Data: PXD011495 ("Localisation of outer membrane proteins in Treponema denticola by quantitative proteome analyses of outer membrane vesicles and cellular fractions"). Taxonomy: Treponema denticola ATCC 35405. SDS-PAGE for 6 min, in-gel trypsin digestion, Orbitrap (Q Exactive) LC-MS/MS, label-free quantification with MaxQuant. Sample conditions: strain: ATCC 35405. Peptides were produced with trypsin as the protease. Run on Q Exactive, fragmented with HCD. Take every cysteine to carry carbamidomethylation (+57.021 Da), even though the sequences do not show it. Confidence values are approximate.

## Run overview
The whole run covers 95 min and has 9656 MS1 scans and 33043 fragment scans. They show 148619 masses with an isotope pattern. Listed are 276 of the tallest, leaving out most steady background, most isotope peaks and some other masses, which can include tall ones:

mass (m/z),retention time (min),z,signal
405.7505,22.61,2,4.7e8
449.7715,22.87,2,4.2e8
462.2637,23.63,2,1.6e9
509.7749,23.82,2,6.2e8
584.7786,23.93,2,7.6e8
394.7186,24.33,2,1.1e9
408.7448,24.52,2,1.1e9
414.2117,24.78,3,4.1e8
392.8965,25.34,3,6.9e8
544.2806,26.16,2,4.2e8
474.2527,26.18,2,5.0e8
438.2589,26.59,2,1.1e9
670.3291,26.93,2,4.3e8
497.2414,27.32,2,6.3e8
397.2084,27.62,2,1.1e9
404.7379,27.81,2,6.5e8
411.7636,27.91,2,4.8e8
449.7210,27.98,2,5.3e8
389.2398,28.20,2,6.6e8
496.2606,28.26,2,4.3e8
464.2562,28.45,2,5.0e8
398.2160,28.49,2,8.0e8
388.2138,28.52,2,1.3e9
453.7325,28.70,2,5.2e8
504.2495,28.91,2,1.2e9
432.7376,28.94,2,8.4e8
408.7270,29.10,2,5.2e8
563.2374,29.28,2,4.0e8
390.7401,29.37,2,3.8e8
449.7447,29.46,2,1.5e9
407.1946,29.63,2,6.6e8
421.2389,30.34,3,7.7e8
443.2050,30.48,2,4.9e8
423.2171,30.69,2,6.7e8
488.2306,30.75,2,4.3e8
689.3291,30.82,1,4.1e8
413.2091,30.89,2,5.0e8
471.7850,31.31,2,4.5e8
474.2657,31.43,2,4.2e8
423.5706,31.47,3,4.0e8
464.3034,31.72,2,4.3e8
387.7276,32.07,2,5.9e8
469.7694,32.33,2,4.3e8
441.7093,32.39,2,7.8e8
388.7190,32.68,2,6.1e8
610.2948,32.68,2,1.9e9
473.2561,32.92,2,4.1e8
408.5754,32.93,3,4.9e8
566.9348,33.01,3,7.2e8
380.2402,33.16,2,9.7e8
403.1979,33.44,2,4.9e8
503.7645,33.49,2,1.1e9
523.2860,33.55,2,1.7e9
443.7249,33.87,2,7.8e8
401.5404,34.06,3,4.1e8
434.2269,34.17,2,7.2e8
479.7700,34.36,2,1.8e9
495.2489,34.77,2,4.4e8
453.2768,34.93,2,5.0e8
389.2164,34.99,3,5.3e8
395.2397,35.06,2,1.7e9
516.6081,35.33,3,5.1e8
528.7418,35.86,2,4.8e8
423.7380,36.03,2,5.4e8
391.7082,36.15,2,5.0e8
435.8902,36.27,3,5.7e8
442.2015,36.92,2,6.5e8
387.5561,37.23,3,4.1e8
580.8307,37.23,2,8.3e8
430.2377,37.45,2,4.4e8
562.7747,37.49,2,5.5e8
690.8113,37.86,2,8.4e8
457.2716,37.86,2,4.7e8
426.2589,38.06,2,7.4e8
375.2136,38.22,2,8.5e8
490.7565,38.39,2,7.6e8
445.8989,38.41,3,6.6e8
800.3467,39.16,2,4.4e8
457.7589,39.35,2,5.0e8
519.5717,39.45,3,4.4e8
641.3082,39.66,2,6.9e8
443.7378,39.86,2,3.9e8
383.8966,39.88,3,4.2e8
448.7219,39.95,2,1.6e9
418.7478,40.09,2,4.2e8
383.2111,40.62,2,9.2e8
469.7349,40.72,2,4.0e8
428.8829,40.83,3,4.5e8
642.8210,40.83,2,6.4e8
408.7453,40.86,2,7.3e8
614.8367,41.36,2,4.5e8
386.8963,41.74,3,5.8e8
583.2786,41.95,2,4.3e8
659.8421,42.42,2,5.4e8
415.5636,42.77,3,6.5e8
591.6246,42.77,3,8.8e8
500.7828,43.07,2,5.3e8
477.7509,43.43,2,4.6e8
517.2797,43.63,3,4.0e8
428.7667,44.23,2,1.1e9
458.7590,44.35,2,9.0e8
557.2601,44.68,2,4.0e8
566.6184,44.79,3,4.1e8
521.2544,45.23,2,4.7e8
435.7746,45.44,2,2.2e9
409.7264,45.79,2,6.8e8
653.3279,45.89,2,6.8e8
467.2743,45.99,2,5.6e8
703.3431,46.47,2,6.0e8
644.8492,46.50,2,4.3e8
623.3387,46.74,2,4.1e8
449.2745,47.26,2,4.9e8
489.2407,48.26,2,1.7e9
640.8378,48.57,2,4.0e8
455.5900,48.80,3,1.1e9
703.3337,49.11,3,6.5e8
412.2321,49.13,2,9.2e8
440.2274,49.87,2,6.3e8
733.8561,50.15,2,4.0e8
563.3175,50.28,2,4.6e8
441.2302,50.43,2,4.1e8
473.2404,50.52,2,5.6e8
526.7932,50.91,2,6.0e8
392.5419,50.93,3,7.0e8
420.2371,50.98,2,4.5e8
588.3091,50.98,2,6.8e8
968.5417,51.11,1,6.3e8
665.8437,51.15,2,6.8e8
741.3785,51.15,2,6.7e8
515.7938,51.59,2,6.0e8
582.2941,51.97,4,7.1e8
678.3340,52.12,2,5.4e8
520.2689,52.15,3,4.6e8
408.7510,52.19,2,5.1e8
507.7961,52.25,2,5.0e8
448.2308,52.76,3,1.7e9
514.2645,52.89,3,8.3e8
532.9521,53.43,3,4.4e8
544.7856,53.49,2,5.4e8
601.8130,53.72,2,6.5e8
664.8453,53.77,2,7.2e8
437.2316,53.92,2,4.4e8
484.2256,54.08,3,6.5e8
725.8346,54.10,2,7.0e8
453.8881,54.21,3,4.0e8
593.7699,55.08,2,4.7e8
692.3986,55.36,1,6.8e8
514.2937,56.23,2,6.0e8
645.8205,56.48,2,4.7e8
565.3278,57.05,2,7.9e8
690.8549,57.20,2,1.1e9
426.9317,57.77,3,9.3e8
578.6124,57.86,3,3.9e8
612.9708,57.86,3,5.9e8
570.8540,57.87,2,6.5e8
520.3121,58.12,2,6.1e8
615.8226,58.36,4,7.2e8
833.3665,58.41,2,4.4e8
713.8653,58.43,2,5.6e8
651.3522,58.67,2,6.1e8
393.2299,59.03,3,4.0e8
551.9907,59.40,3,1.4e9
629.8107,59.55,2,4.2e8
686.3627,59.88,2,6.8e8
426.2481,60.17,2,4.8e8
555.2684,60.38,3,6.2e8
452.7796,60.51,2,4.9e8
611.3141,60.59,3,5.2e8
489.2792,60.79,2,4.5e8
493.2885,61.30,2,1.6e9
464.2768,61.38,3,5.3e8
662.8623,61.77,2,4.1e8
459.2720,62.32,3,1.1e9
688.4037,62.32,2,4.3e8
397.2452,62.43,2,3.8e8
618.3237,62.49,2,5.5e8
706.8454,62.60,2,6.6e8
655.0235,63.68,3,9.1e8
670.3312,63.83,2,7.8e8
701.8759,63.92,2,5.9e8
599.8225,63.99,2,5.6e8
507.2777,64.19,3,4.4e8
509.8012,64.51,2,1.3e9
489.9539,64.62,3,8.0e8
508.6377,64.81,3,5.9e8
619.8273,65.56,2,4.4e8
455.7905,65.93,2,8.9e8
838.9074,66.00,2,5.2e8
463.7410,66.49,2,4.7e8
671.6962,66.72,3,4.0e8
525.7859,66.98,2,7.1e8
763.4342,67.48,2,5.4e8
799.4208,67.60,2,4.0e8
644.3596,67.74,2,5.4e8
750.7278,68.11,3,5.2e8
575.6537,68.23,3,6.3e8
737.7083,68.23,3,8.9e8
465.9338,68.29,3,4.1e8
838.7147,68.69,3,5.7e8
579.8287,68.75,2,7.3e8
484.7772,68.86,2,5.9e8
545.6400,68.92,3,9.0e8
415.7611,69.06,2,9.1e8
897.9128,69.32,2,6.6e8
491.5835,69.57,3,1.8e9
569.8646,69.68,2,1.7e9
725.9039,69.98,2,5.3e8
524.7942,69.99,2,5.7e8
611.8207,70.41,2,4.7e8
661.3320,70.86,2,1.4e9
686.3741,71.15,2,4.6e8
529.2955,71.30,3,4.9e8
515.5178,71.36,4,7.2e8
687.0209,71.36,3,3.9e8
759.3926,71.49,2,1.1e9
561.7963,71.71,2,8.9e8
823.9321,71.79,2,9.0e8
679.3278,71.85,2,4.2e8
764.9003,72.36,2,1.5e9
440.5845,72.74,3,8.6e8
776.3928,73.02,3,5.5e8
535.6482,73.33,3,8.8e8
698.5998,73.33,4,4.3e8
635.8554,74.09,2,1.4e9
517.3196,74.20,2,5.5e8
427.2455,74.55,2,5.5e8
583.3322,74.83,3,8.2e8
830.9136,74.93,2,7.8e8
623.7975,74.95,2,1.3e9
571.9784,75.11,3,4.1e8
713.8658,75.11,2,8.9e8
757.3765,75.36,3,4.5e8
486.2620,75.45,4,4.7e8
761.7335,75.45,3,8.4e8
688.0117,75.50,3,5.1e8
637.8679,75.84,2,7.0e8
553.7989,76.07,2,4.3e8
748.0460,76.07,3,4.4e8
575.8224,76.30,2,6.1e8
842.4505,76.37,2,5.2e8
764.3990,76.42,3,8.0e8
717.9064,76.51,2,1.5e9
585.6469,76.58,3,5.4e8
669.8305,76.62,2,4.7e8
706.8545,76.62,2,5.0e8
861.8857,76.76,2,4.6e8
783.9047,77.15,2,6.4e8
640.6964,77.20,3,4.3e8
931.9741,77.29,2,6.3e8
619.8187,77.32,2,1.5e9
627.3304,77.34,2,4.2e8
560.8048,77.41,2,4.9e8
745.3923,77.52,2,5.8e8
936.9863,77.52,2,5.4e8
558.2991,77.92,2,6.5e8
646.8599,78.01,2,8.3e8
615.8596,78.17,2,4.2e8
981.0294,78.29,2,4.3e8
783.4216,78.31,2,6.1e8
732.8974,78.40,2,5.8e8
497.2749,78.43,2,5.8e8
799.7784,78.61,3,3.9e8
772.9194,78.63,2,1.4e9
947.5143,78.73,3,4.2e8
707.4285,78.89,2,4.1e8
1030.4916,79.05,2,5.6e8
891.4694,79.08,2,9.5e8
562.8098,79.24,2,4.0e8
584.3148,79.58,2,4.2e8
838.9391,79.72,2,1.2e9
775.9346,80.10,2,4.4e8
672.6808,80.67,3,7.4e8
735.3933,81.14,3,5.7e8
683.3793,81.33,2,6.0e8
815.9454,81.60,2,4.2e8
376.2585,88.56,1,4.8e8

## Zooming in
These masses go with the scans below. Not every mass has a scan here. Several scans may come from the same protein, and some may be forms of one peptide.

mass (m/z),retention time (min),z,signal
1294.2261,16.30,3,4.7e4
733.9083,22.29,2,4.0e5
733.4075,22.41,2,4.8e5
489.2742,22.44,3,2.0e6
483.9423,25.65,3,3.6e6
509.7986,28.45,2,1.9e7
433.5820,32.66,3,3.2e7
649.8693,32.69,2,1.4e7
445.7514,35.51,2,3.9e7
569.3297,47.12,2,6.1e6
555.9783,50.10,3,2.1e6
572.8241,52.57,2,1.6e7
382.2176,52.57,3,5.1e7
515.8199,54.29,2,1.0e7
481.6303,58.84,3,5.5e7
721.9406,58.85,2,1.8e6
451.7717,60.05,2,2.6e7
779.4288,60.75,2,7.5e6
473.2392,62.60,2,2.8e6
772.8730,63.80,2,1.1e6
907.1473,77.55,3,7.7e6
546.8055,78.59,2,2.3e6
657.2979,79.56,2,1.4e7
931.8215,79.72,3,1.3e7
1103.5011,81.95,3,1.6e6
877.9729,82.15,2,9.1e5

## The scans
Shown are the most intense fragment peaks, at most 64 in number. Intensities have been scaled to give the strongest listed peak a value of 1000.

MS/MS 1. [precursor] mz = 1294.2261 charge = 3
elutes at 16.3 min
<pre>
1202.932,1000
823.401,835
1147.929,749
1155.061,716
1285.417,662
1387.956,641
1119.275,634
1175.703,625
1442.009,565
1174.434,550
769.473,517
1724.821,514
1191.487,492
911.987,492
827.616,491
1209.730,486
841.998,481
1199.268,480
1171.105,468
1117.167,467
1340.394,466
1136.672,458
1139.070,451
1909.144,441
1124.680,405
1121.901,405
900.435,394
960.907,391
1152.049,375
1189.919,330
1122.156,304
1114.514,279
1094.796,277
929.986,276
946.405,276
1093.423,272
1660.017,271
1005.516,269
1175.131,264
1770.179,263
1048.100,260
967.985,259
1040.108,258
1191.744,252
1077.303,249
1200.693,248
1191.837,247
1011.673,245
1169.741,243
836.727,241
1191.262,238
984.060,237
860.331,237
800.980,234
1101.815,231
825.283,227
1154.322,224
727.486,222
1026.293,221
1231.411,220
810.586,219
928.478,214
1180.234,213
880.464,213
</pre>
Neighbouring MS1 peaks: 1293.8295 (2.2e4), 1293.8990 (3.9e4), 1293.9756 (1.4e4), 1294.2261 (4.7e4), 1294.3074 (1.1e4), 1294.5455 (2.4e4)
Call: no reliable match

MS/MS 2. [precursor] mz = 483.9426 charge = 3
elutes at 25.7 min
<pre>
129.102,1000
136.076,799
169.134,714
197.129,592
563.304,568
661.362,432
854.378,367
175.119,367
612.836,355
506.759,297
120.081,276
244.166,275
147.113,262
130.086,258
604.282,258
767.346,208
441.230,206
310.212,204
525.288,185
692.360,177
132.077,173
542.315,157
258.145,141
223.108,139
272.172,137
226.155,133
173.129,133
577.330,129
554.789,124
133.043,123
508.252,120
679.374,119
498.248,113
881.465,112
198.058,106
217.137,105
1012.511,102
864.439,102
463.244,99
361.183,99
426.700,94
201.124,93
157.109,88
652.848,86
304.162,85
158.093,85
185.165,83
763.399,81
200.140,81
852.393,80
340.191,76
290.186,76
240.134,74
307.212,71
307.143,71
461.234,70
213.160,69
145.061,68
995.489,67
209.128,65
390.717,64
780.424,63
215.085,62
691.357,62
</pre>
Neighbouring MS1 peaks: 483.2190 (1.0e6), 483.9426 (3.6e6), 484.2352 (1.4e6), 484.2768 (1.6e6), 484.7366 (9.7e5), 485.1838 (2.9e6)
Call: KPVIMTTHGGRPR, probability 99%
Matched peaks:
mz,ion
175.119,y(1)
272.172,y(2)
542.315,y(5)
679.374,y(6)
340.191,y(6) 2+
780.424,y(7)
390.717,y(7) 2+
881.465,y(8)
1012.511,y(9)
506.759,y(9) 2+
563.304,y(10) 2+
612.836,y(11) 2+
661.362,y(12) 2+
226.155,b(2)
157.109,y(1)-H2O
158.093,y(1)-NH3
525.288,y(5)-NH3
763.399,y(7)-NH3
864.439,y(8)-NH3
995.489,y(9)-NH3
498.248,y(9)-NH3 2+
554.789,y(10)-NH3 2+
652.848,y(12)-NH3 2+
209.128,b(2)-NH3
307.212,b(3)-H2O
310.212,internal-PVI

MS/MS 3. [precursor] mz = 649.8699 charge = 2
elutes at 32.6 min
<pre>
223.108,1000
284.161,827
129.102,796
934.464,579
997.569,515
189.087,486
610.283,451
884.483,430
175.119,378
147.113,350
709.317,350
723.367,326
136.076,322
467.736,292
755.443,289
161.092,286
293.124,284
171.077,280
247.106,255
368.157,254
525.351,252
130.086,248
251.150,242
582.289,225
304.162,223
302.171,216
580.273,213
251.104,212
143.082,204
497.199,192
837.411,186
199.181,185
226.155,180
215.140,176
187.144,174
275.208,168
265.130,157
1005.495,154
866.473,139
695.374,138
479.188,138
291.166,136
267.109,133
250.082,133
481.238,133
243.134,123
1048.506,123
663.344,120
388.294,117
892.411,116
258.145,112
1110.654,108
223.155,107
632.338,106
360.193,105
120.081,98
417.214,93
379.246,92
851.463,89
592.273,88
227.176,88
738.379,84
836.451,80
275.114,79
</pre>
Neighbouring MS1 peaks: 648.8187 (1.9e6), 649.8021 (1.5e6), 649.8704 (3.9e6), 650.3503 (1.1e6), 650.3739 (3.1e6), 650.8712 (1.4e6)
Call: STILETEHLKK, probability 99%
Matched peaks:
mz,ion
147.113,y(1)
275.208,y(2)
388.294,y(3)
525.351,y(4)
755.443,y(6)
884.483,y(7)
997.569,y(8)
1110.654,y(9)
189.087,b(2)
302.171,b(3)
129.102,y(1)-H2O
130.086,y(1)-NH3
866.473,y(7)-H2O
171.077,b(2)-H2O
284.161,b(3)-H2O
161.092,a(2)
368.157,internal-TEH
379.246,internal-HLK
481.238,internal-TEHL
497.199,internal-ETEH

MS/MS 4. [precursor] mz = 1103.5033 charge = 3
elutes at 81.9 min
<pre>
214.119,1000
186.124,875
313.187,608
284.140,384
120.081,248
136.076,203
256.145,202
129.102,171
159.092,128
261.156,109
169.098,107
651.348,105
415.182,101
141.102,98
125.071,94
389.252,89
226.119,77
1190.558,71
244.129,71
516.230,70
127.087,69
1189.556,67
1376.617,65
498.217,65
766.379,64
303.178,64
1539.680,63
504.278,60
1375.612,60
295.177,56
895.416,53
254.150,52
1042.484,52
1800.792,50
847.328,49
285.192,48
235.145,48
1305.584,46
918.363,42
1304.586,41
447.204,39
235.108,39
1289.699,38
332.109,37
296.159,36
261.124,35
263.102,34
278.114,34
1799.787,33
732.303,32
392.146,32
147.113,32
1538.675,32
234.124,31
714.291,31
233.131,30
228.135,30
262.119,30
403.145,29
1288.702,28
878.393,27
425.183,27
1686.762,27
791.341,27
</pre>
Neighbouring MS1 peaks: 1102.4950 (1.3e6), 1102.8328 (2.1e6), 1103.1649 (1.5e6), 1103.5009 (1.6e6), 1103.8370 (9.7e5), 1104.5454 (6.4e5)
Call: NVVYPWMTSEDAINFYADFFEDFDKNK with an M+3 precursor, probability 98%
Matched peaks:
mz,ion
147.113,y(1)
261.156,y(2)
389.252,y(3)
504.278,y(4)
651.348,y(5)
766.379,y(6)
895.416,y(7)
1042.484,y(8)
1189.556,y(9)
1304.586,y(10)
1375.612,y(11)
1538.675,y(12)
1799.787,y(14)
214.119,b(2)
313.187,b(3)
129.102,y(1)-H2O
244.129,y(2)-NH3
878.393,y(7)-NH3
295.177,b(3)-H2O
296.159,b(3)-NH3
186.124,a(2)
285.192,a(3)
228.135,internal-IN
233.131,internal-YP-CO
234.124,internal-NF-CO
235.108,internal-YA
256.145,internal-PW-CO
261.124,internal-YP
262.119,internal-NF
263.102,internal-DF
284.140,internal-PW
332.109,internal-SED
392.146,internal-FED
403.145,internal-SEDA
415.182,internal-PWM
425.183,internal-NFY
447.204,internal-YPW
516.230,internal-PWMT
732.303,internal-PWMTSE
120.081,imm(F)
136.076,imm(Y)
159.092,imm(W)
1190.558,y(9) 13C
1305.584,y(10) 13C
1376.617,y(11) 13C
1539.680,y(12) 13C
1800.792,y(14) 13C

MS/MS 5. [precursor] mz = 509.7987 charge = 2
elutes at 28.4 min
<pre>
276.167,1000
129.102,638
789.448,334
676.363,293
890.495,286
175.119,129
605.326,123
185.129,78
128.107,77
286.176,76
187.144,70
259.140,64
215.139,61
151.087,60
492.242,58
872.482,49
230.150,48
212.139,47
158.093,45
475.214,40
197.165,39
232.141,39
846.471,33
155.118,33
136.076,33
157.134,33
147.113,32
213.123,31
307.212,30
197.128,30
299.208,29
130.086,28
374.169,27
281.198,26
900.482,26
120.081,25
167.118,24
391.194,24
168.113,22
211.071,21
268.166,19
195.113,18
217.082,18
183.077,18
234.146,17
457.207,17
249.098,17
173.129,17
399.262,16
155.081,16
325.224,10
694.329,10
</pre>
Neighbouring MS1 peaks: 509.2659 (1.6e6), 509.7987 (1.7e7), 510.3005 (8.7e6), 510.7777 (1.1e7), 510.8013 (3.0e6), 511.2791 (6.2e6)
Call: KTIAITDTR, probability 99%
Matched peaks:
mz,ion
175.119,y(1)
276.167,y(2)
391.194,y(3)
492.242,y(4)
605.326,y(5)
676.363,y(6)
789.448,y(7)
890.495,y(8)
230.150,b(2)
158.093,y(1)-NH3
259.140,y(2)-NH3
374.169,y(3)-NH3
475.214,y(4)-NH3
872.482,y(8)-H2O
212.139,b(2)-H2O
213.123,b(2)-NH3
325.224,b(3)-H2O
157.134,internal-IA-CO
185.129,internal-IA
187.144,internal-TI-CO
197.128,internal-TI-H2O
215.139,internal-TI
217.082,internal-TD
268.166,internal-TIA-H2O
286.176,internal-TIA
399.262,internal-TIAI

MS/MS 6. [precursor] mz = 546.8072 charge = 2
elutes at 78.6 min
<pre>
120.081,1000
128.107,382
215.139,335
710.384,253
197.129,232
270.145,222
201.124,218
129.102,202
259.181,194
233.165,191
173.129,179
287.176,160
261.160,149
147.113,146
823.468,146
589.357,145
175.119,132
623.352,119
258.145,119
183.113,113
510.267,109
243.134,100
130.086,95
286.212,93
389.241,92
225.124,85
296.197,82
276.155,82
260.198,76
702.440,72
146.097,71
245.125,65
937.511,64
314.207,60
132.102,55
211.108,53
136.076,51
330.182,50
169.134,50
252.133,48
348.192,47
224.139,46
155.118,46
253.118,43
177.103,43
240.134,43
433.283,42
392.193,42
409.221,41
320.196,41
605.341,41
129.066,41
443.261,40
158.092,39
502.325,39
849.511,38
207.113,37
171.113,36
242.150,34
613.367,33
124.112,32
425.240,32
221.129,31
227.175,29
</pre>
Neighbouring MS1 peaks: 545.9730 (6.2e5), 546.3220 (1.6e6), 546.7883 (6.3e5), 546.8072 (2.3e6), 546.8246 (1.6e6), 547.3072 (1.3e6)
Call: (+42.01)-LNLSLTFSR, probability 85%; or other, probability 15%
Matched peaks:
mz,ion
175.119,y(1)
409.221,y(3)
510.267,y(4)
623.352,y(5)
710.384,y(6)
823.468,y(7)
937.511,y(8)
270.145,b(2)
158.092,y(1)-NH3
245.125,y(2)-NH3
392.193,y(3)-NH3
605.341,y(5)-H2O
252.133,b(2)-H2O
253.118,b(2)-NH3
128.107,a(1)
242.150,a(2)
296.197,internal-LSL-H2O
314.207,internal-LSL
120.081,imm(F)

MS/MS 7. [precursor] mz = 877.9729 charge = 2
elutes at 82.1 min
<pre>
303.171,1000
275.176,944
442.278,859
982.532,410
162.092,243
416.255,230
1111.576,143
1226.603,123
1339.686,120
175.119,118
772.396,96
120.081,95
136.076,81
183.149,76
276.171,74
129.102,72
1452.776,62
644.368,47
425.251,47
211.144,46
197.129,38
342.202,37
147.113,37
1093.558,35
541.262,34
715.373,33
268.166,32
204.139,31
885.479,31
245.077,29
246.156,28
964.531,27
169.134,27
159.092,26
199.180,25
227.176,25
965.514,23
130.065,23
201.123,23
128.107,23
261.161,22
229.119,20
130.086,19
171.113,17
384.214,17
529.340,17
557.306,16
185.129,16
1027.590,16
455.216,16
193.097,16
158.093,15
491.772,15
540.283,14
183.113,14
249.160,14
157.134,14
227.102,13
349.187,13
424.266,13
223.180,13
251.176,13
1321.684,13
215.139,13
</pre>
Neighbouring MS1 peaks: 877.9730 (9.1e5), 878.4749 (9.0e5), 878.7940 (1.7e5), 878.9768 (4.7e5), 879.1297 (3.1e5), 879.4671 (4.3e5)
Call: (+26.02)-LYILDEPLGGTDPVAR, probability 85%; or other, probability 15%
Matched peaks:
mz,ion
175.119,y(1)
246.156,y(2)
442.278,y(4)
557.306,y(5)
715.373,y(7)
772.396,y(8)
885.479,y(9)
982.532,y(10)
491.772,y(10) 2+
1111.576,y(11)
1226.603,y(12)
1339.686,y(13)
1452.776,y(14)
303.171,b(2)
416.255,b(3)
529.340,b(4)
644.368,b(5)
158.093,y(1)-NH3
424.266,y(4)-H2O
425.251,y(4)-NH3
540.283,y(5)-NH3
964.531,y(10)-H2O
965.514,y(10)-NH3
1093.558,y(11)-H2O
1321.684,y(13)-H2O
275.176,a(2)
169.134,internal-PV-CO
171.113,internal-LG
183.149,internal-PL-CO
197.129,internal-PV
199.180,internal-IL-CO
201.123,internal-LD-CO
211.144,internal-PL
227.102,internal-EP
227.176,internal-IL
229.119,internal-LD
245.077,internal-DE
268.166,internal-PLG
342.202,internal-ILD
455.216,internal-LDEP
541.262,internal-PLGGTD
136.076,imm(Y)

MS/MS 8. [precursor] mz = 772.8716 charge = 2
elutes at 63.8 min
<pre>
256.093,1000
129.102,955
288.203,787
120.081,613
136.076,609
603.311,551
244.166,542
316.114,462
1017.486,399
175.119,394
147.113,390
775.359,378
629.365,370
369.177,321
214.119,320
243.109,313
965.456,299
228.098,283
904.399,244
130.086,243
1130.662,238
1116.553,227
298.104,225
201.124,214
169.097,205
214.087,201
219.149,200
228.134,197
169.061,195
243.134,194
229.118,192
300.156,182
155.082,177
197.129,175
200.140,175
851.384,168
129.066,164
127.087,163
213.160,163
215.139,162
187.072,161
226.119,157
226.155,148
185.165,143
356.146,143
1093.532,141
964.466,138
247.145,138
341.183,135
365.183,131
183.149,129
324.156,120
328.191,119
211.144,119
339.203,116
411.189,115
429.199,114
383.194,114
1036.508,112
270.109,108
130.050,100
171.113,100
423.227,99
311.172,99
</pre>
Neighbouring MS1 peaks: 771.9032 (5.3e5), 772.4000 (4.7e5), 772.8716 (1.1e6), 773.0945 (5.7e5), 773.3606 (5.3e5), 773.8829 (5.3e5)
Call: EGEIVLEGDAEDLR, probability 90%
Matched peaks:
mz,ion
175.119,y(1)
288.203,y(2)
603.311,y(5)
775.359,y(7)
904.399,y(8)
1017.486,y(9)
1116.553,y(10)
187.072,b(2)
316.114,b(3)
429.199,b(4)
169.061,b(2)-H2O
298.104,b(3)-H2O
411.189,b(4)-H2O
300.156,internal-GEI

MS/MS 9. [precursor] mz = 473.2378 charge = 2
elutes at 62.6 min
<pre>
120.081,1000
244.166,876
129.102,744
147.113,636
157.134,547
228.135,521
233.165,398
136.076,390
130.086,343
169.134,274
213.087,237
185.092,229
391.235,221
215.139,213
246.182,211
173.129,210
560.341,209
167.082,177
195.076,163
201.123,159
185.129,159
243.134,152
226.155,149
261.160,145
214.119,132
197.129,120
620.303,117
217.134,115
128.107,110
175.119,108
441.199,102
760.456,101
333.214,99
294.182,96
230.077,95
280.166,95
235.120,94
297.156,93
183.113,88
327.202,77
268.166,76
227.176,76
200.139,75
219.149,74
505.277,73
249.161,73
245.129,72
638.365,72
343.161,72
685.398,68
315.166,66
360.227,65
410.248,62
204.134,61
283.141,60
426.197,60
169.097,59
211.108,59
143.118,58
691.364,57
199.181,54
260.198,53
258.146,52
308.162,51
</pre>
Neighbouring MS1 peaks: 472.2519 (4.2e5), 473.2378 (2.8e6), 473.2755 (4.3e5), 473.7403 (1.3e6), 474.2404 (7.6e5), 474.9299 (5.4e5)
Call: (+26.02)-EGLDNPFK, probability 65%; or other, probability 35%
Matched peaks:
mz,ion
147.113,y(1)
294.182,y(2)
391.235,y(3)
505.277,y(4)
620.303,y(5)
213.087,b(2)
441.199,b(4)
129.102,y(1)-H2O
130.086,y(1)-NH3
195.076,b(2)-H2O
308.162,b(3)-H2O
185.092,a(2)
343.161,internal-LDN
120.081,imm(F)

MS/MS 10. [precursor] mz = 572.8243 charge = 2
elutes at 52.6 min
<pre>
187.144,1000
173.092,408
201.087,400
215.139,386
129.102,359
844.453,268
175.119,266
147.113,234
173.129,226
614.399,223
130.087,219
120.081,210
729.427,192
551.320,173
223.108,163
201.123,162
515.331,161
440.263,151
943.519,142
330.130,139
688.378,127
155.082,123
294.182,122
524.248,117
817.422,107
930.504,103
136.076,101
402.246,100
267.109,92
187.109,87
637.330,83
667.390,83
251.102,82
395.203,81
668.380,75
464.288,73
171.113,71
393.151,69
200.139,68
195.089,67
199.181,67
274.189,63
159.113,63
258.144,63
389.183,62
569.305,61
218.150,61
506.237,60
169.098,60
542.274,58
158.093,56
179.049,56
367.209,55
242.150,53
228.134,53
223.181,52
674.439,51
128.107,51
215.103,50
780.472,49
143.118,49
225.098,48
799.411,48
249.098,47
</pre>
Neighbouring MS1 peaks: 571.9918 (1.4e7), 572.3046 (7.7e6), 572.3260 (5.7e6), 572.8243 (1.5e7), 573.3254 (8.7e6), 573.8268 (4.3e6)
Call: TLIEHSGLFK, probability 99%
Matched peaks:
mz,ion
147.113,y(1)
294.182,y(2)
464.288,y(4)
551.320,y(5)
688.378,y(6)
817.422,y(7)
930.504,y(8)
215.139,b(2)
129.102,y(1)-H2O
130.087,y(1)-NH3
799.411,y(7)-H2O
187.144,a(2)
258.144,internal-SGL
395.203,internal-HSGL
120.081,imm(F)
Likely interfering peptide: AEVDDVIQVR (2+, m/z 572.30): y(1) 175.119, b(2) 201.087, y(2) 274.189, y(3) 402.246, y(4) 515.331, y(5) 614.399, y(6) 729.427, y(7) 844.453, y(8) 943.519

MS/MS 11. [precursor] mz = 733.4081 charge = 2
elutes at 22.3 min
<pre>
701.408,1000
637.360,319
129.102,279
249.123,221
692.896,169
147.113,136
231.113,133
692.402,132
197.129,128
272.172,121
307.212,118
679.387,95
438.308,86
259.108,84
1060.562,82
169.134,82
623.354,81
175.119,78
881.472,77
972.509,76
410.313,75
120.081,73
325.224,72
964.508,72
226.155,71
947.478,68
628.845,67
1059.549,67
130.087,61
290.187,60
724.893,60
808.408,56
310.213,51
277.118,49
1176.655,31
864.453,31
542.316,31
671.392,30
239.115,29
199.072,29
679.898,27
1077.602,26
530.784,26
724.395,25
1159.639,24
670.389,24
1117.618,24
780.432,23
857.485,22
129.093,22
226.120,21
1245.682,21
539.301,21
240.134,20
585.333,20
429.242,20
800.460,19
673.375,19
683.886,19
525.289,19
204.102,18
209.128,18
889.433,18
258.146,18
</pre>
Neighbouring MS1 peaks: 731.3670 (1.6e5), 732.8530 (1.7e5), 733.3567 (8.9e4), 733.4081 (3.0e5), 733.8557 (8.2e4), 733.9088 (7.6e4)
Compared with scan 2, the neutral mass is about 16.00 Da heavier. Shared peaks include that scan's b(2), y(1), y(2), y(5) and y(8).
Call: KPVIM(+15.99)TTHGGRPR, probability 99%
Matched peaks:
mz,ion
175.119,y(1)
272.172,y(2)
542.316,y(5)
881.472,y(8)
226.155,b(2)
325.224,b(3)
438.308,b(4)
525.289,y(5)-NH3
864.453,y(8)-NH3
964.508,y(9)-CH4SO
1176.655,y(11)-CH4SO
209.128,b(2)-NH3
307.212,b(3)-H2O
410.313,a(4)
701.408,prec-CH4SO 2+
724.395,prec-H2O 2+
724.893,prec-NH3 2+

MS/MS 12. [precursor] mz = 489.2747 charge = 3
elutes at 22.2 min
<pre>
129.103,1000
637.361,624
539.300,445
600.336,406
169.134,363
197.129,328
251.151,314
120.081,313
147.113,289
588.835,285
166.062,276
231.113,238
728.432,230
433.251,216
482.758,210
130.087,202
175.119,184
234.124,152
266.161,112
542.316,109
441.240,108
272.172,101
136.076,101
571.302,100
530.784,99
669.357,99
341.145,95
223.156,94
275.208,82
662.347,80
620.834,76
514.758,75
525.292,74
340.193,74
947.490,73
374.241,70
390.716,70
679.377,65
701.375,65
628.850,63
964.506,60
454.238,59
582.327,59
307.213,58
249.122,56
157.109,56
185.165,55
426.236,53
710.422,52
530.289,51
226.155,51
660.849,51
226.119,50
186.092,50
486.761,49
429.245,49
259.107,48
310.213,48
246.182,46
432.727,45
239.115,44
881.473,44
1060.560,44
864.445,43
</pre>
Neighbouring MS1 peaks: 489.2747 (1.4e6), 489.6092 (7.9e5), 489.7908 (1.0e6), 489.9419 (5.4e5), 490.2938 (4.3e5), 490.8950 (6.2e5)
Same neutral mass as scan 11, in a different charge state and at about the same time. The peaks in common include that scan's b(2), y(1), y(2), y(5) and y(8).
Call: KPVIM(+15.99)TTHGGRPR, probability 99%
Matched peaks:
mz,ion
175.119,y(1)
272.172,y(2)
542.316,y(5)
679.377,y(6)
340.193,y(6) 2+
390.716,y(7) 2+
881.473,y(8)
441.240,y(8) 2+
514.758,y(9) 2+
571.302,y(10) 2+
620.834,y(11) 2+
669.357,y(12) 2+
226.155,b(2)
157.109,y(1)-H2O
525.292,y(5)-NH3
662.347,y(6)-NH3
864.445,y(8)-NH3
432.727,y(8)-NH3 2+
964.506,y(9)-CH4SO
482.758,y(9)-CH4SO 2+
539.300,y(10)-CH4SO 2+
588.835,y(11)-CH4SO 2+
637.361,y(12)-CH4SO 2+
660.849,y(12)-NH3 2+
307.213,b(3)-H2O
454.238,b(8)-NH3 2+

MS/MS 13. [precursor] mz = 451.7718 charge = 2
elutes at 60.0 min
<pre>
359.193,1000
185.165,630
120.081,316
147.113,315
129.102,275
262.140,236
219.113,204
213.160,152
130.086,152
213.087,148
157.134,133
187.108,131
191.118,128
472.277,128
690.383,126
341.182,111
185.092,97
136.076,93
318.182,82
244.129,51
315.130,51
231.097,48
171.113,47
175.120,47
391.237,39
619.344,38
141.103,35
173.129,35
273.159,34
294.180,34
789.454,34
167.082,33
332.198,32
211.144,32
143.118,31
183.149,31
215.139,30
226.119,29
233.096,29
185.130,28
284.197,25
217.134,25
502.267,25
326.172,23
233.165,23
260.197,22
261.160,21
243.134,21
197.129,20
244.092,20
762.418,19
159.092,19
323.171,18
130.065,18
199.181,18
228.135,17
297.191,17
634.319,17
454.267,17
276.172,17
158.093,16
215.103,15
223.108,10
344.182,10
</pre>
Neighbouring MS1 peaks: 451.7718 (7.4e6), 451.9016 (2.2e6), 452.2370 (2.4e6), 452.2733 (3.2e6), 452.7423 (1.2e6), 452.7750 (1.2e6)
Call: IVAFLPDK, probability 99%
Matched peaks:
mz,ion
147.113,y(1)
262.140,y(2)
359.193,y(3)
472.277,y(4)
619.344,y(5)
690.383,y(6)
789.454,y(7)
213.160,b(2)
284.197,b(3)
129.102,y(1)-H2O
130.086,y(1)-NH3
244.129,y(2)-H2O
341.182,y(3)-H2O
454.267,y(4)-H2O
185.165,a(2)
143.118,internal-VA-CO
171.113,internal-VA
183.149,internal-LP-CO
185.092,internal-PD-CO
191.118,internal-AF-CO
211.144,internal-LP
213.087,internal-PD
219.113,internal-AF
233.165,internal-FL-CO
261.160,internal-FL
318.182,internal-VAF
326.172,internal-LPD
332.198,internal-AFL
120.081,imm(F)

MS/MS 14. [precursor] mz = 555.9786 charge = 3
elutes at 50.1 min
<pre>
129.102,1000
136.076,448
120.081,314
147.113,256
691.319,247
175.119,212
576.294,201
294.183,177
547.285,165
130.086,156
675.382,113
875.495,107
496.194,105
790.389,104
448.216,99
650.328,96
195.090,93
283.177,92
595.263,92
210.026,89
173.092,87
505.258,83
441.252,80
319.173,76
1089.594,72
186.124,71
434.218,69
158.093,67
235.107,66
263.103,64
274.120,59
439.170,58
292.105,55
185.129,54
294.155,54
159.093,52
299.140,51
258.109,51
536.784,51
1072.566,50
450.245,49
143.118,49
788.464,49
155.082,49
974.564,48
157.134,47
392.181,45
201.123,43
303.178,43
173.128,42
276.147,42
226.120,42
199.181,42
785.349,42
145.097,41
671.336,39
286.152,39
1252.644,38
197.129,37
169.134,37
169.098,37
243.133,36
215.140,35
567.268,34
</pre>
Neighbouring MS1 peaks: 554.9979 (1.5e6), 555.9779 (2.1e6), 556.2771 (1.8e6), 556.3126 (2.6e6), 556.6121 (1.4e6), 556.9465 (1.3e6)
Call: KTALYDVSLKVESGR, probability 99%
Matched peaks:
mz,ion
175.119,y(1)
319.173,y(3)
448.216,y(4)
547.285,y(5)
675.382,y(6)
788.464,y(7)
875.495,y(8)
974.564,y(9)
1089.594,y(10)
158.093,y(1)-NH3
1072.566,y(10)-NH3
536.784,y(10)-NH3 2+
283.177,b(3)-H2O
392.181,internal-LYD
136.076,imm(Y)

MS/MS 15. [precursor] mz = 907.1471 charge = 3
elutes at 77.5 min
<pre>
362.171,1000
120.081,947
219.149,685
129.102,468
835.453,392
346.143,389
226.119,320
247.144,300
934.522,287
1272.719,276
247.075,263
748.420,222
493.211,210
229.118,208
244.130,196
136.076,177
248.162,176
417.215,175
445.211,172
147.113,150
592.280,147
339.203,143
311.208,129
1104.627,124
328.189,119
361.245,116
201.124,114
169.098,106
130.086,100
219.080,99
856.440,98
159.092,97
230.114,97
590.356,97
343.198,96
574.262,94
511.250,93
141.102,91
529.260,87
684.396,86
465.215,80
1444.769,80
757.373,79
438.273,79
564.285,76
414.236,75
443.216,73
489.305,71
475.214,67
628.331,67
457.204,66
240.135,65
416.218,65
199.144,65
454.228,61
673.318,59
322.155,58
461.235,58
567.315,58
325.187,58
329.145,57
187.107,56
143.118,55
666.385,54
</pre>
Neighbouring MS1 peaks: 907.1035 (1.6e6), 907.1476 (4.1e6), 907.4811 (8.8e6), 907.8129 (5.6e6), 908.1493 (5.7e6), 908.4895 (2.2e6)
Call: FVDMVVEVDKIGDPAGIVSGTTQITK, probability 99%
Matched peaks:
mz,ion
147.113,y(1)
248.162,y(2)
361.245,y(3)
489.305,y(4)
590.356,y(5)
748.420,y(7)
835.453,y(8)
934.522,y(9)
1104.627,y(11)
1272.719,y(13)
1444.769,y(15)
247.144,b(2)
362.171,b(3)
493.211,b(4)
592.280,b(5)
129.102,y(1)-H2O
130.086,y(1)-NH3
219.149,a(2)
465.215,a(4)
564.285,a(5)
141.102,internal-PA-CO
169.098,internal-PA
187.107,internal-VS
199.144,internal-VV
201.124,internal-VE-CO
219.080,internal-DM-CO
226.119,internal-PAG
229.118,internal-VE
230.114,internal-TQ
244.130,internal-DK
247.075,internal-DM
328.189,internal-VVE
339.203,internal-PAGI
343.198,internal-VDK
346.143,internal-VDM
414.236,internal-DKIG
438.273,internal-PAGIV
443.216,internal-VEVD
445.211,internal-VDMV
120.081,imm(F)

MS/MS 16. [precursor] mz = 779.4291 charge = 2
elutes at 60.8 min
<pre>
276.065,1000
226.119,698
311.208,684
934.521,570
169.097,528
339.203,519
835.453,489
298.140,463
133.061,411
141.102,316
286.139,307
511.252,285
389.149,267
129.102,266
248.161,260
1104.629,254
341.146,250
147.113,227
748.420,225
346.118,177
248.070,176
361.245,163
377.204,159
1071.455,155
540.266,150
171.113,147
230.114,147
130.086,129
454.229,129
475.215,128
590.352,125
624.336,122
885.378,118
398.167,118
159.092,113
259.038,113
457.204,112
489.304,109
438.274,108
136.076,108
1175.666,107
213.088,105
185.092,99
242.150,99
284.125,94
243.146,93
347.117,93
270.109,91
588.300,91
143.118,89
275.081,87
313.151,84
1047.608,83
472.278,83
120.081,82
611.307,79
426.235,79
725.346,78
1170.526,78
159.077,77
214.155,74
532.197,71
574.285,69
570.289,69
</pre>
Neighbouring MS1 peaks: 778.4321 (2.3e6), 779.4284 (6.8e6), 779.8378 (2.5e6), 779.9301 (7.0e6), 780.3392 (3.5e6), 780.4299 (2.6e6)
Compared with scan 15, this peptide measures about 1161.58 Da lighter. Shared peaks include scan 15's y(2), y(3), y(4), y(5), y(7), y(8), y(9) and y(11).
Call: IGDPAGIVSGTTQITK, probability 99%
Matched peaks:
mz,ion
147.113,y(1)
248.161,y(2)
361.245,y(3)
489.304,y(4)
590.352,y(5)
748.420,y(7)
835.453,y(8)
934.521,y(9)
1047.608,y(10)
1104.629,y(11)
1175.666,y(12)
171.113,b(2)
286.139,b(3)
454.229,b(5)
511.252,b(6)
624.336,b(7)
129.102,y(1)-H2O
130.086,y(1)-NH3
472.278,y(4)-NH3
143.118,a(2)
426.235,a(5)
226.119,internal-PAG
242.150,internal-AGI
270.109,internal-GDP
284.125,internal-DPA
339.203,internal-PAGI
341.146,internal-GDPA
438.274,internal-PAGIV

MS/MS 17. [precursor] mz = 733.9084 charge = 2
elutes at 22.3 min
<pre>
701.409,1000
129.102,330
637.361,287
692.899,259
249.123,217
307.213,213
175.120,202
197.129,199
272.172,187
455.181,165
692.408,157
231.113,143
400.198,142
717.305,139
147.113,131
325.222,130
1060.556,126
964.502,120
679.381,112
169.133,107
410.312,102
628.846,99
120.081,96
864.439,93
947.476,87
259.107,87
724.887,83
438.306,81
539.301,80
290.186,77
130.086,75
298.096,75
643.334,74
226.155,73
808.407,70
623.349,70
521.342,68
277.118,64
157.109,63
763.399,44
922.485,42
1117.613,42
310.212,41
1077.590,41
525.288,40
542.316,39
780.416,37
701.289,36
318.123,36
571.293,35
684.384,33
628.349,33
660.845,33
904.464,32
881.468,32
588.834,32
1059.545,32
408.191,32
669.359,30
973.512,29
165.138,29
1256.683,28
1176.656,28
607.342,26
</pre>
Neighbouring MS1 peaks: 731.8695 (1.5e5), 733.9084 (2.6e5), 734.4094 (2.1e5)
Call: KPVIM(+15.99)TTHGGRPR with an M+1 precursor, probability 99%
Matched peaks:
mz,ion
175.120,y(1)
272.172,y(2)
542.316,y(5)
679.381,y(6)
780.416,y(7)
881.468,y(8)
571.293,y(10) 2+
669.359,y(12) 2+
226.155,b(2)
325.222,b(3)
438.306,b(4)
157.109,y(1)-H2O
525.288,y(5)-NH3
763.399,y(7)-NH3
864.439,y(8)-NH3
1077.590,y(10)-CH4SO
539.301,y(10)-CH4SO 2+
1176.656,y(11)-CH4SO
637.361,y(12)-CH4SO 2+
660.845,y(12)-NH3 2+
307.213,b(3)-H2O
521.342,b(5)-CH4SO
964.502,b(9)-NH3
410.312,a(4)
701.409,prec-CH4SO 2+
724.887,prec-NH3 2+
310.212,internal-PVI

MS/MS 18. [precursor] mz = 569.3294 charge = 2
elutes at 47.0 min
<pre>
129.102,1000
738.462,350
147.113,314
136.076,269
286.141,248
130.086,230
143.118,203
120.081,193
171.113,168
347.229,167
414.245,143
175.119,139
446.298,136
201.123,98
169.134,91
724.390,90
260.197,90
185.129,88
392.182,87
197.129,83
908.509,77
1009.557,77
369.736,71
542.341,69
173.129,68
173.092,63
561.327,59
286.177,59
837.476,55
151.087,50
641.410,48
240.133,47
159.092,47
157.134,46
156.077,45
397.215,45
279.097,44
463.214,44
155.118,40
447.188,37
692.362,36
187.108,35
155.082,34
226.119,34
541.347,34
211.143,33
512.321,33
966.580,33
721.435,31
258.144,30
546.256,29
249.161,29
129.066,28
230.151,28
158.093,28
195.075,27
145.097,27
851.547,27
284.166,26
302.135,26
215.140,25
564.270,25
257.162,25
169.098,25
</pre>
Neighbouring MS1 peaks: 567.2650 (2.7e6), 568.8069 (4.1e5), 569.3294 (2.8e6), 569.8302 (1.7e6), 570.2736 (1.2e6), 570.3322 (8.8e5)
Compared with scan 14, the neutral mass is about 528.27 Da lighter. Moved by the same mass: that scan's y(6) to 147.113 (y(1) here), y(7) to 260.197 (y(2) here), y(8) to 347.229 (y(3) here), y(9) to 446.298 (y(4) here), y(10) to 561.327 (y(5) here).
Call: KTALYDVSLK, probability 99%
Matched peaks:
mz,ion
147.113,y(1)
260.197,y(2)
347.229,y(3)
446.298,y(4)
561.327,y(5)
724.390,y(6)
837.476,y(7)
908.509,y(8)
1009.557,y(9)
230.151,b(2)
692.362,b(6)
129.102,y(1)-H2O
130.086,y(1)-NH3
286.177,internal-TAL
302.135,internal-DVS
392.182,internal-LYD
136.076,imm(Y)

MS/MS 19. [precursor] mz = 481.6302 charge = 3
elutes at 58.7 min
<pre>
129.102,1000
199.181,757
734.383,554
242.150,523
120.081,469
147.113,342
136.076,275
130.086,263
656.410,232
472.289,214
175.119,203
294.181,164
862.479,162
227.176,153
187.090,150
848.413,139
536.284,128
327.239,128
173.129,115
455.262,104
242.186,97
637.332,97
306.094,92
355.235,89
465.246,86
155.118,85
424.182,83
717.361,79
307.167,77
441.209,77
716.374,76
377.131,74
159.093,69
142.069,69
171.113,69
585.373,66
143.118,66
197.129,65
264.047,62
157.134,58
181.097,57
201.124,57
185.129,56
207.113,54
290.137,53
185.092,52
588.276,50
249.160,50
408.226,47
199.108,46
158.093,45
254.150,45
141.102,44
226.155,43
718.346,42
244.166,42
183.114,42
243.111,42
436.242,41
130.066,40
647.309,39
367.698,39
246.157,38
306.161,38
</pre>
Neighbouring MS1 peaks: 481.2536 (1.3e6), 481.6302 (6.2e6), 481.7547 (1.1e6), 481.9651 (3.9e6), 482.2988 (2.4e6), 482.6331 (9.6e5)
Call: IIAGLIKPTAGNFK, probability 99%
Matched peaks:
mz,ion
147.113,y(1)
294.181,y(2)
408.226,y(3)
465.246,y(4)
536.284,y(5)
637.332,y(6)
734.383,y(7)
367.698,y(7) 2+
862.479,y(8)
227.176,b(2)
355.235,b(4)
129.102,y(1)-H2O
130.086,y(1)-NH3
716.374,y(7)-H2O
717.361,y(7)-NH3
199.181,a(2)
327.239,a(4)
143.118,internal-GL-CO
157.134,internal-IA-CO
171.113,internal-GL
181.097,internal-PT-H2O
185.129,internal-IA
199.108,internal-PT
226.155,internal-KP
242.150,internal-IAG
242.186,internal-IK
243.111,internal-AGN
441.209,internal-PTAGN
588.276,internal-PTAGNF
120.081,imm(F)

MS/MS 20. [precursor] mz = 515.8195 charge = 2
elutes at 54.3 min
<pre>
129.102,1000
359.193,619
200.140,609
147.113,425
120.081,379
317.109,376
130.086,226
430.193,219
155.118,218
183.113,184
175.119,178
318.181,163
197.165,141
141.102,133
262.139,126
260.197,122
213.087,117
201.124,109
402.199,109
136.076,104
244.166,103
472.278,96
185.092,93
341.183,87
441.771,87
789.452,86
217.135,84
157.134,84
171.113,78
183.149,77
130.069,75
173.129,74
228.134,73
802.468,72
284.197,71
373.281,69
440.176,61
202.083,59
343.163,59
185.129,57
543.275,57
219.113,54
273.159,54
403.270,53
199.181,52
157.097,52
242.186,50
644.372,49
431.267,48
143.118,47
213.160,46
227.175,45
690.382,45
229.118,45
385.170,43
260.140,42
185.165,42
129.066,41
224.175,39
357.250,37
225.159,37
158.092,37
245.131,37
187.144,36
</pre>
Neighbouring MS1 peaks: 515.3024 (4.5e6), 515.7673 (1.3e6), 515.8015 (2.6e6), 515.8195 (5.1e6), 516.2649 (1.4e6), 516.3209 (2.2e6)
Against scan 13, the neutral mass is about 128.10 Da heavier. Recurring here: that scan's y(1), y(2), y(3), y(4), y(6) and y(7).
Call: KIVAFLPDK, probability 99%
Matched peaks:
mz,ion
147.113,y(1)
262.139,y(2)
359.193,y(3)
472.278,y(4)
690.382,y(6)
789.452,y(7)
242.186,b(2)
129.102,y(1)-H2O
130.086,y(1)-NH3
341.183,y(3)-H2O
224.175,b(2)-H2O
225.159,b(2)-NH3
284.197,internal-IVA
318.181,internal-VAF
431.267,internal-IVAF
120.081,imm(F)

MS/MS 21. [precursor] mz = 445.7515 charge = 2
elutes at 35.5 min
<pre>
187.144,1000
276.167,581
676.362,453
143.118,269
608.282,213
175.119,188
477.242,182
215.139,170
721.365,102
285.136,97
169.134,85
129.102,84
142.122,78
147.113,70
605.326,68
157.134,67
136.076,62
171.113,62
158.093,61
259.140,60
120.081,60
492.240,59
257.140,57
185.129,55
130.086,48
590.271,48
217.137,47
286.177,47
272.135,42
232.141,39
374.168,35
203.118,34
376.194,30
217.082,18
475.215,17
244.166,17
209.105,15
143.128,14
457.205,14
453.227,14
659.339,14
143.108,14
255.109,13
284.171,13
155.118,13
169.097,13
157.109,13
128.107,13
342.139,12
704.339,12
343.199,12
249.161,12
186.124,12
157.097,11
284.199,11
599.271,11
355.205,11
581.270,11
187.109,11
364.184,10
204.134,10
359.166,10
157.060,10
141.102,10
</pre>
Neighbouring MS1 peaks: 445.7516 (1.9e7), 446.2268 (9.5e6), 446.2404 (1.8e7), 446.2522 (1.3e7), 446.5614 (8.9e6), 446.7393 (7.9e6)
Relative to scan 5, this peptide measures about 128.09 Da lighter. Recurring here: that scan's y(1), y(2), y(4), y(5) and y(6).
Call: TIAITDTR, probability 95%
Matched peaks:
mz,ion
175.119,y(1)
276.167,y(2)
492.240,y(4)
605.326,y(5)
676.362,y(6)
215.139,b(2)
286.177,b(3)
157.109,y(1)-H2O
158.093,y(1)-NH3
259.140,y(2)-NH3
374.168,y(3)-NH3
475.215,y(4)-NH3
659.339,y(6)-NH3
187.144,a(2)
157.134,internal-IA-CO
185.129,internal-IA
217.082,internal-TD

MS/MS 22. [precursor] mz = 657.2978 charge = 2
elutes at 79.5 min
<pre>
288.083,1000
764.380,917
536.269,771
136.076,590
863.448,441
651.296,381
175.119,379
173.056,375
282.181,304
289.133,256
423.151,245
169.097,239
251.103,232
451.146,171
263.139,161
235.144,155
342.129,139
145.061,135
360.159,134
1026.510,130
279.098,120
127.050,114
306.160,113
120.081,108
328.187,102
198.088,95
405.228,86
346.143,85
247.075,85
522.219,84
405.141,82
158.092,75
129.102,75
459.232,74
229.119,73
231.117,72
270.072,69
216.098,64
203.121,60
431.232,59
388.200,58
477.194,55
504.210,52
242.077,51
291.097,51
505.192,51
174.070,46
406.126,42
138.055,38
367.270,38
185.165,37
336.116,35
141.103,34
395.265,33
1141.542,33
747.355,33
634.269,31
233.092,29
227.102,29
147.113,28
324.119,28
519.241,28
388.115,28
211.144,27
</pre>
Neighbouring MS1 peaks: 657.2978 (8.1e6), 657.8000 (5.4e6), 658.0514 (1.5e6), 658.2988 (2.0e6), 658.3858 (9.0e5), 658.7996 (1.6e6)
Call: N(+0.98)GDYVLDMVMR, probability 99%
Matched peaks:
mz,ion
175.119,y(1)
306.160,y(2)
405.228,y(3)
536.269,y(4)
651.296,y(5)
764.380,y(6)
863.448,y(7)
1026.510,y(8)
1141.542,y(9)
173.056,b(2)
288.083,b(3)
451.146,b(4)
158.092,y(1)-NH3
289.133,y(2)-NH3
388.200,y(3)-NH3
519.241,y(4)-NH3
634.269,y(5)-NH3
747.355,y(6)-NH3
270.072,b(3)-H2O
145.061,a(2)
423.151,a(4)
203.121,internal-MV-CO
229.119,internal-LD
231.117,internal-MV
235.144,internal-YV-CO
247.075,internal-DM
251.103,internal-DY-CO
263.139,internal-YV
279.098,internal-DY
328.187,internal-VLD
336.116,internal-GDY
346.143,internal-DMV
360.159,internal-LDM
136.076,imm(Y)

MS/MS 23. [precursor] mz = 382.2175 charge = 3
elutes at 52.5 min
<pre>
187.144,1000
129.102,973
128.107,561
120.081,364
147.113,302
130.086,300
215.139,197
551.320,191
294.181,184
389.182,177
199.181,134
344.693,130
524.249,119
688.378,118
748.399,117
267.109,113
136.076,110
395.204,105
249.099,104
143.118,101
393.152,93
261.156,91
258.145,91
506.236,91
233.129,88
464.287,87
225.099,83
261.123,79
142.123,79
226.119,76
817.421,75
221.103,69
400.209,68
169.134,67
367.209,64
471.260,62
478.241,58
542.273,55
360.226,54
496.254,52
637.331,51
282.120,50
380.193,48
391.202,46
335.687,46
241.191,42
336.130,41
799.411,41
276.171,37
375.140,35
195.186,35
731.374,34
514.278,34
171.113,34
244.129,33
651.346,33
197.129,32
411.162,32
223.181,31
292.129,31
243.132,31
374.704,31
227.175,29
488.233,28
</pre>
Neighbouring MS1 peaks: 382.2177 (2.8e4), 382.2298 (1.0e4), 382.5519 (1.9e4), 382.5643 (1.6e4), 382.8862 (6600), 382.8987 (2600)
Same neutral mass as scan 10, at another charge and at about the same time. The peaks in common include scan 10's b(2), y(1), y(2), y(4), y(5), y(6) and y(7).
Call: TLIEHSGLFK, probability 99%
Matched peaks:
mz,ion
147.113,y(1)
294.181,y(2)
464.287,y(4)
551.320,y(5)
688.378,y(6)
344.693,y(6) 2+
817.421,y(7)
215.139,b(2)
129.102,y(1)-H2O
130.086,y(1)-NH3
276.171,y(2)-H2O
335.687,y(6)-H2O 2+
799.411,y(7)-H2O
400.209,y(7)-H2O 2+
197.129,b(2)-H2O
187.144,a(2)
143.118,internal-GL-CO
171.113,internal-GL
199.181,internal-LI-CO
225.099,internal-HS
227.175,internal-LI
243.132,internal-IE
249.099,internal-EH-H2O
258.145,internal-SGL
267.109,internal-EH
282.120,internal-HSG
380.193,internal-IEH
395.204,internal-HSGL
411.162,internal-EHSG
120.081,imm(F)

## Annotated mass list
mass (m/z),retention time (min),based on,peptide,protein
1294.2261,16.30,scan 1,unknown,-
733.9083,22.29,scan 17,KPVIM(+15.99)TTHGGRPR with an M+1 precursor,citF
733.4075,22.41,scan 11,KPVIM(+15.99)TTHGGRPR,citF
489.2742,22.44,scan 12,KPVIM(+15.99)TTHGGRPR,citF
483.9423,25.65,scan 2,KPVIMTTHGGRPR,citF
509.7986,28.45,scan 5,KTIAITDTR,citF
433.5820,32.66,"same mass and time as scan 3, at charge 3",STILETEHLKK,"ABC transporter, ATP-binding protein (Q73RC3)"
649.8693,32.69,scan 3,STILETEHLKK,"ABC transporter, ATP-binding protein (Q73RC3)"
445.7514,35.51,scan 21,TIAITDTR,citF
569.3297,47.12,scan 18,KTALYDVSLK,"ABC transporter, ATP-binding protein (Q73RC3)"
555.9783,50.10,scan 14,KTALYDVSLKVESGR,"ABC transporter, ATP-binding protein (Q73RC3)"
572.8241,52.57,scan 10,TLIEHSGLFK,citF
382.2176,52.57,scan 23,TLIEHSGLFK,citF
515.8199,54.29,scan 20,KIVAFLPDK,"ABC transporter, ATP-binding protein (Q73RC3)"
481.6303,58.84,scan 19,IIAGLIKPTAGNFK,"ABC transporter, ATP-binding protein (Q73RC3)"
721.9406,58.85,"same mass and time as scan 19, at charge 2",IIAGLIKPTAGNFK,"ABC transporter, ATP-binding protein (Q73RC3)"
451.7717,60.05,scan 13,IVAFLPDK,"ABC transporter, ATP-binding protein (Q73RC3)"
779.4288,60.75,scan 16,IGDPAGIVSGTTQITK,citF
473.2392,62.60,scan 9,(+26.02)-EGLDNPFK (uncertain),"citF, if the peptide is right"
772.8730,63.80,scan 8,EGEIVLEGDAEDLR,"ABC transporter, ATP-binding protein (Q73RC3)"
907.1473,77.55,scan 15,FVDMVVEVDKIGDPAGIVSGTTQITK,citF
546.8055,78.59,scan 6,(+42.01)-LNLSLTFSR,"ABC transporter, ATP-binding protein (Q73RC3)"
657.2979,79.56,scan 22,N(+0.98)GDYVLDMVMR,citF
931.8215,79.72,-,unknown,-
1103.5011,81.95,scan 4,NVVYPWMTSEDAINFYADFFEDFDKNK with an M+3 precursor,"ABC transporter, ATP-binding protein (Q73RC3)"
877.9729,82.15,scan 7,(+26.02)-LYILDEPLGGTDPVAR,"ABC transporter, ATP-binding protein (Q73RC3)"

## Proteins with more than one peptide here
- Scans 2, 5, 10, 11, 12, 15, 16, 17, 21, 22 and 23: 7 peptides of Citrate lyase alpha chain (citF, Q73M78). These scans cover residues 63-73, 129-141, 190-198, 211-236 and 249-258 of its 498 residues. Scan 9 may belong here too.
- Scans 3, 4, 6, 7, 8, 13, 14, 18, 19 and 20: 10 peptides of ABC transporter, ATP-binding protein (TDE_0167, Q73RC3). These scans cover residues 2-12, 18-32, 50-63, 75-110, 137-145, 149-164 and 203-216 of its 233 residues.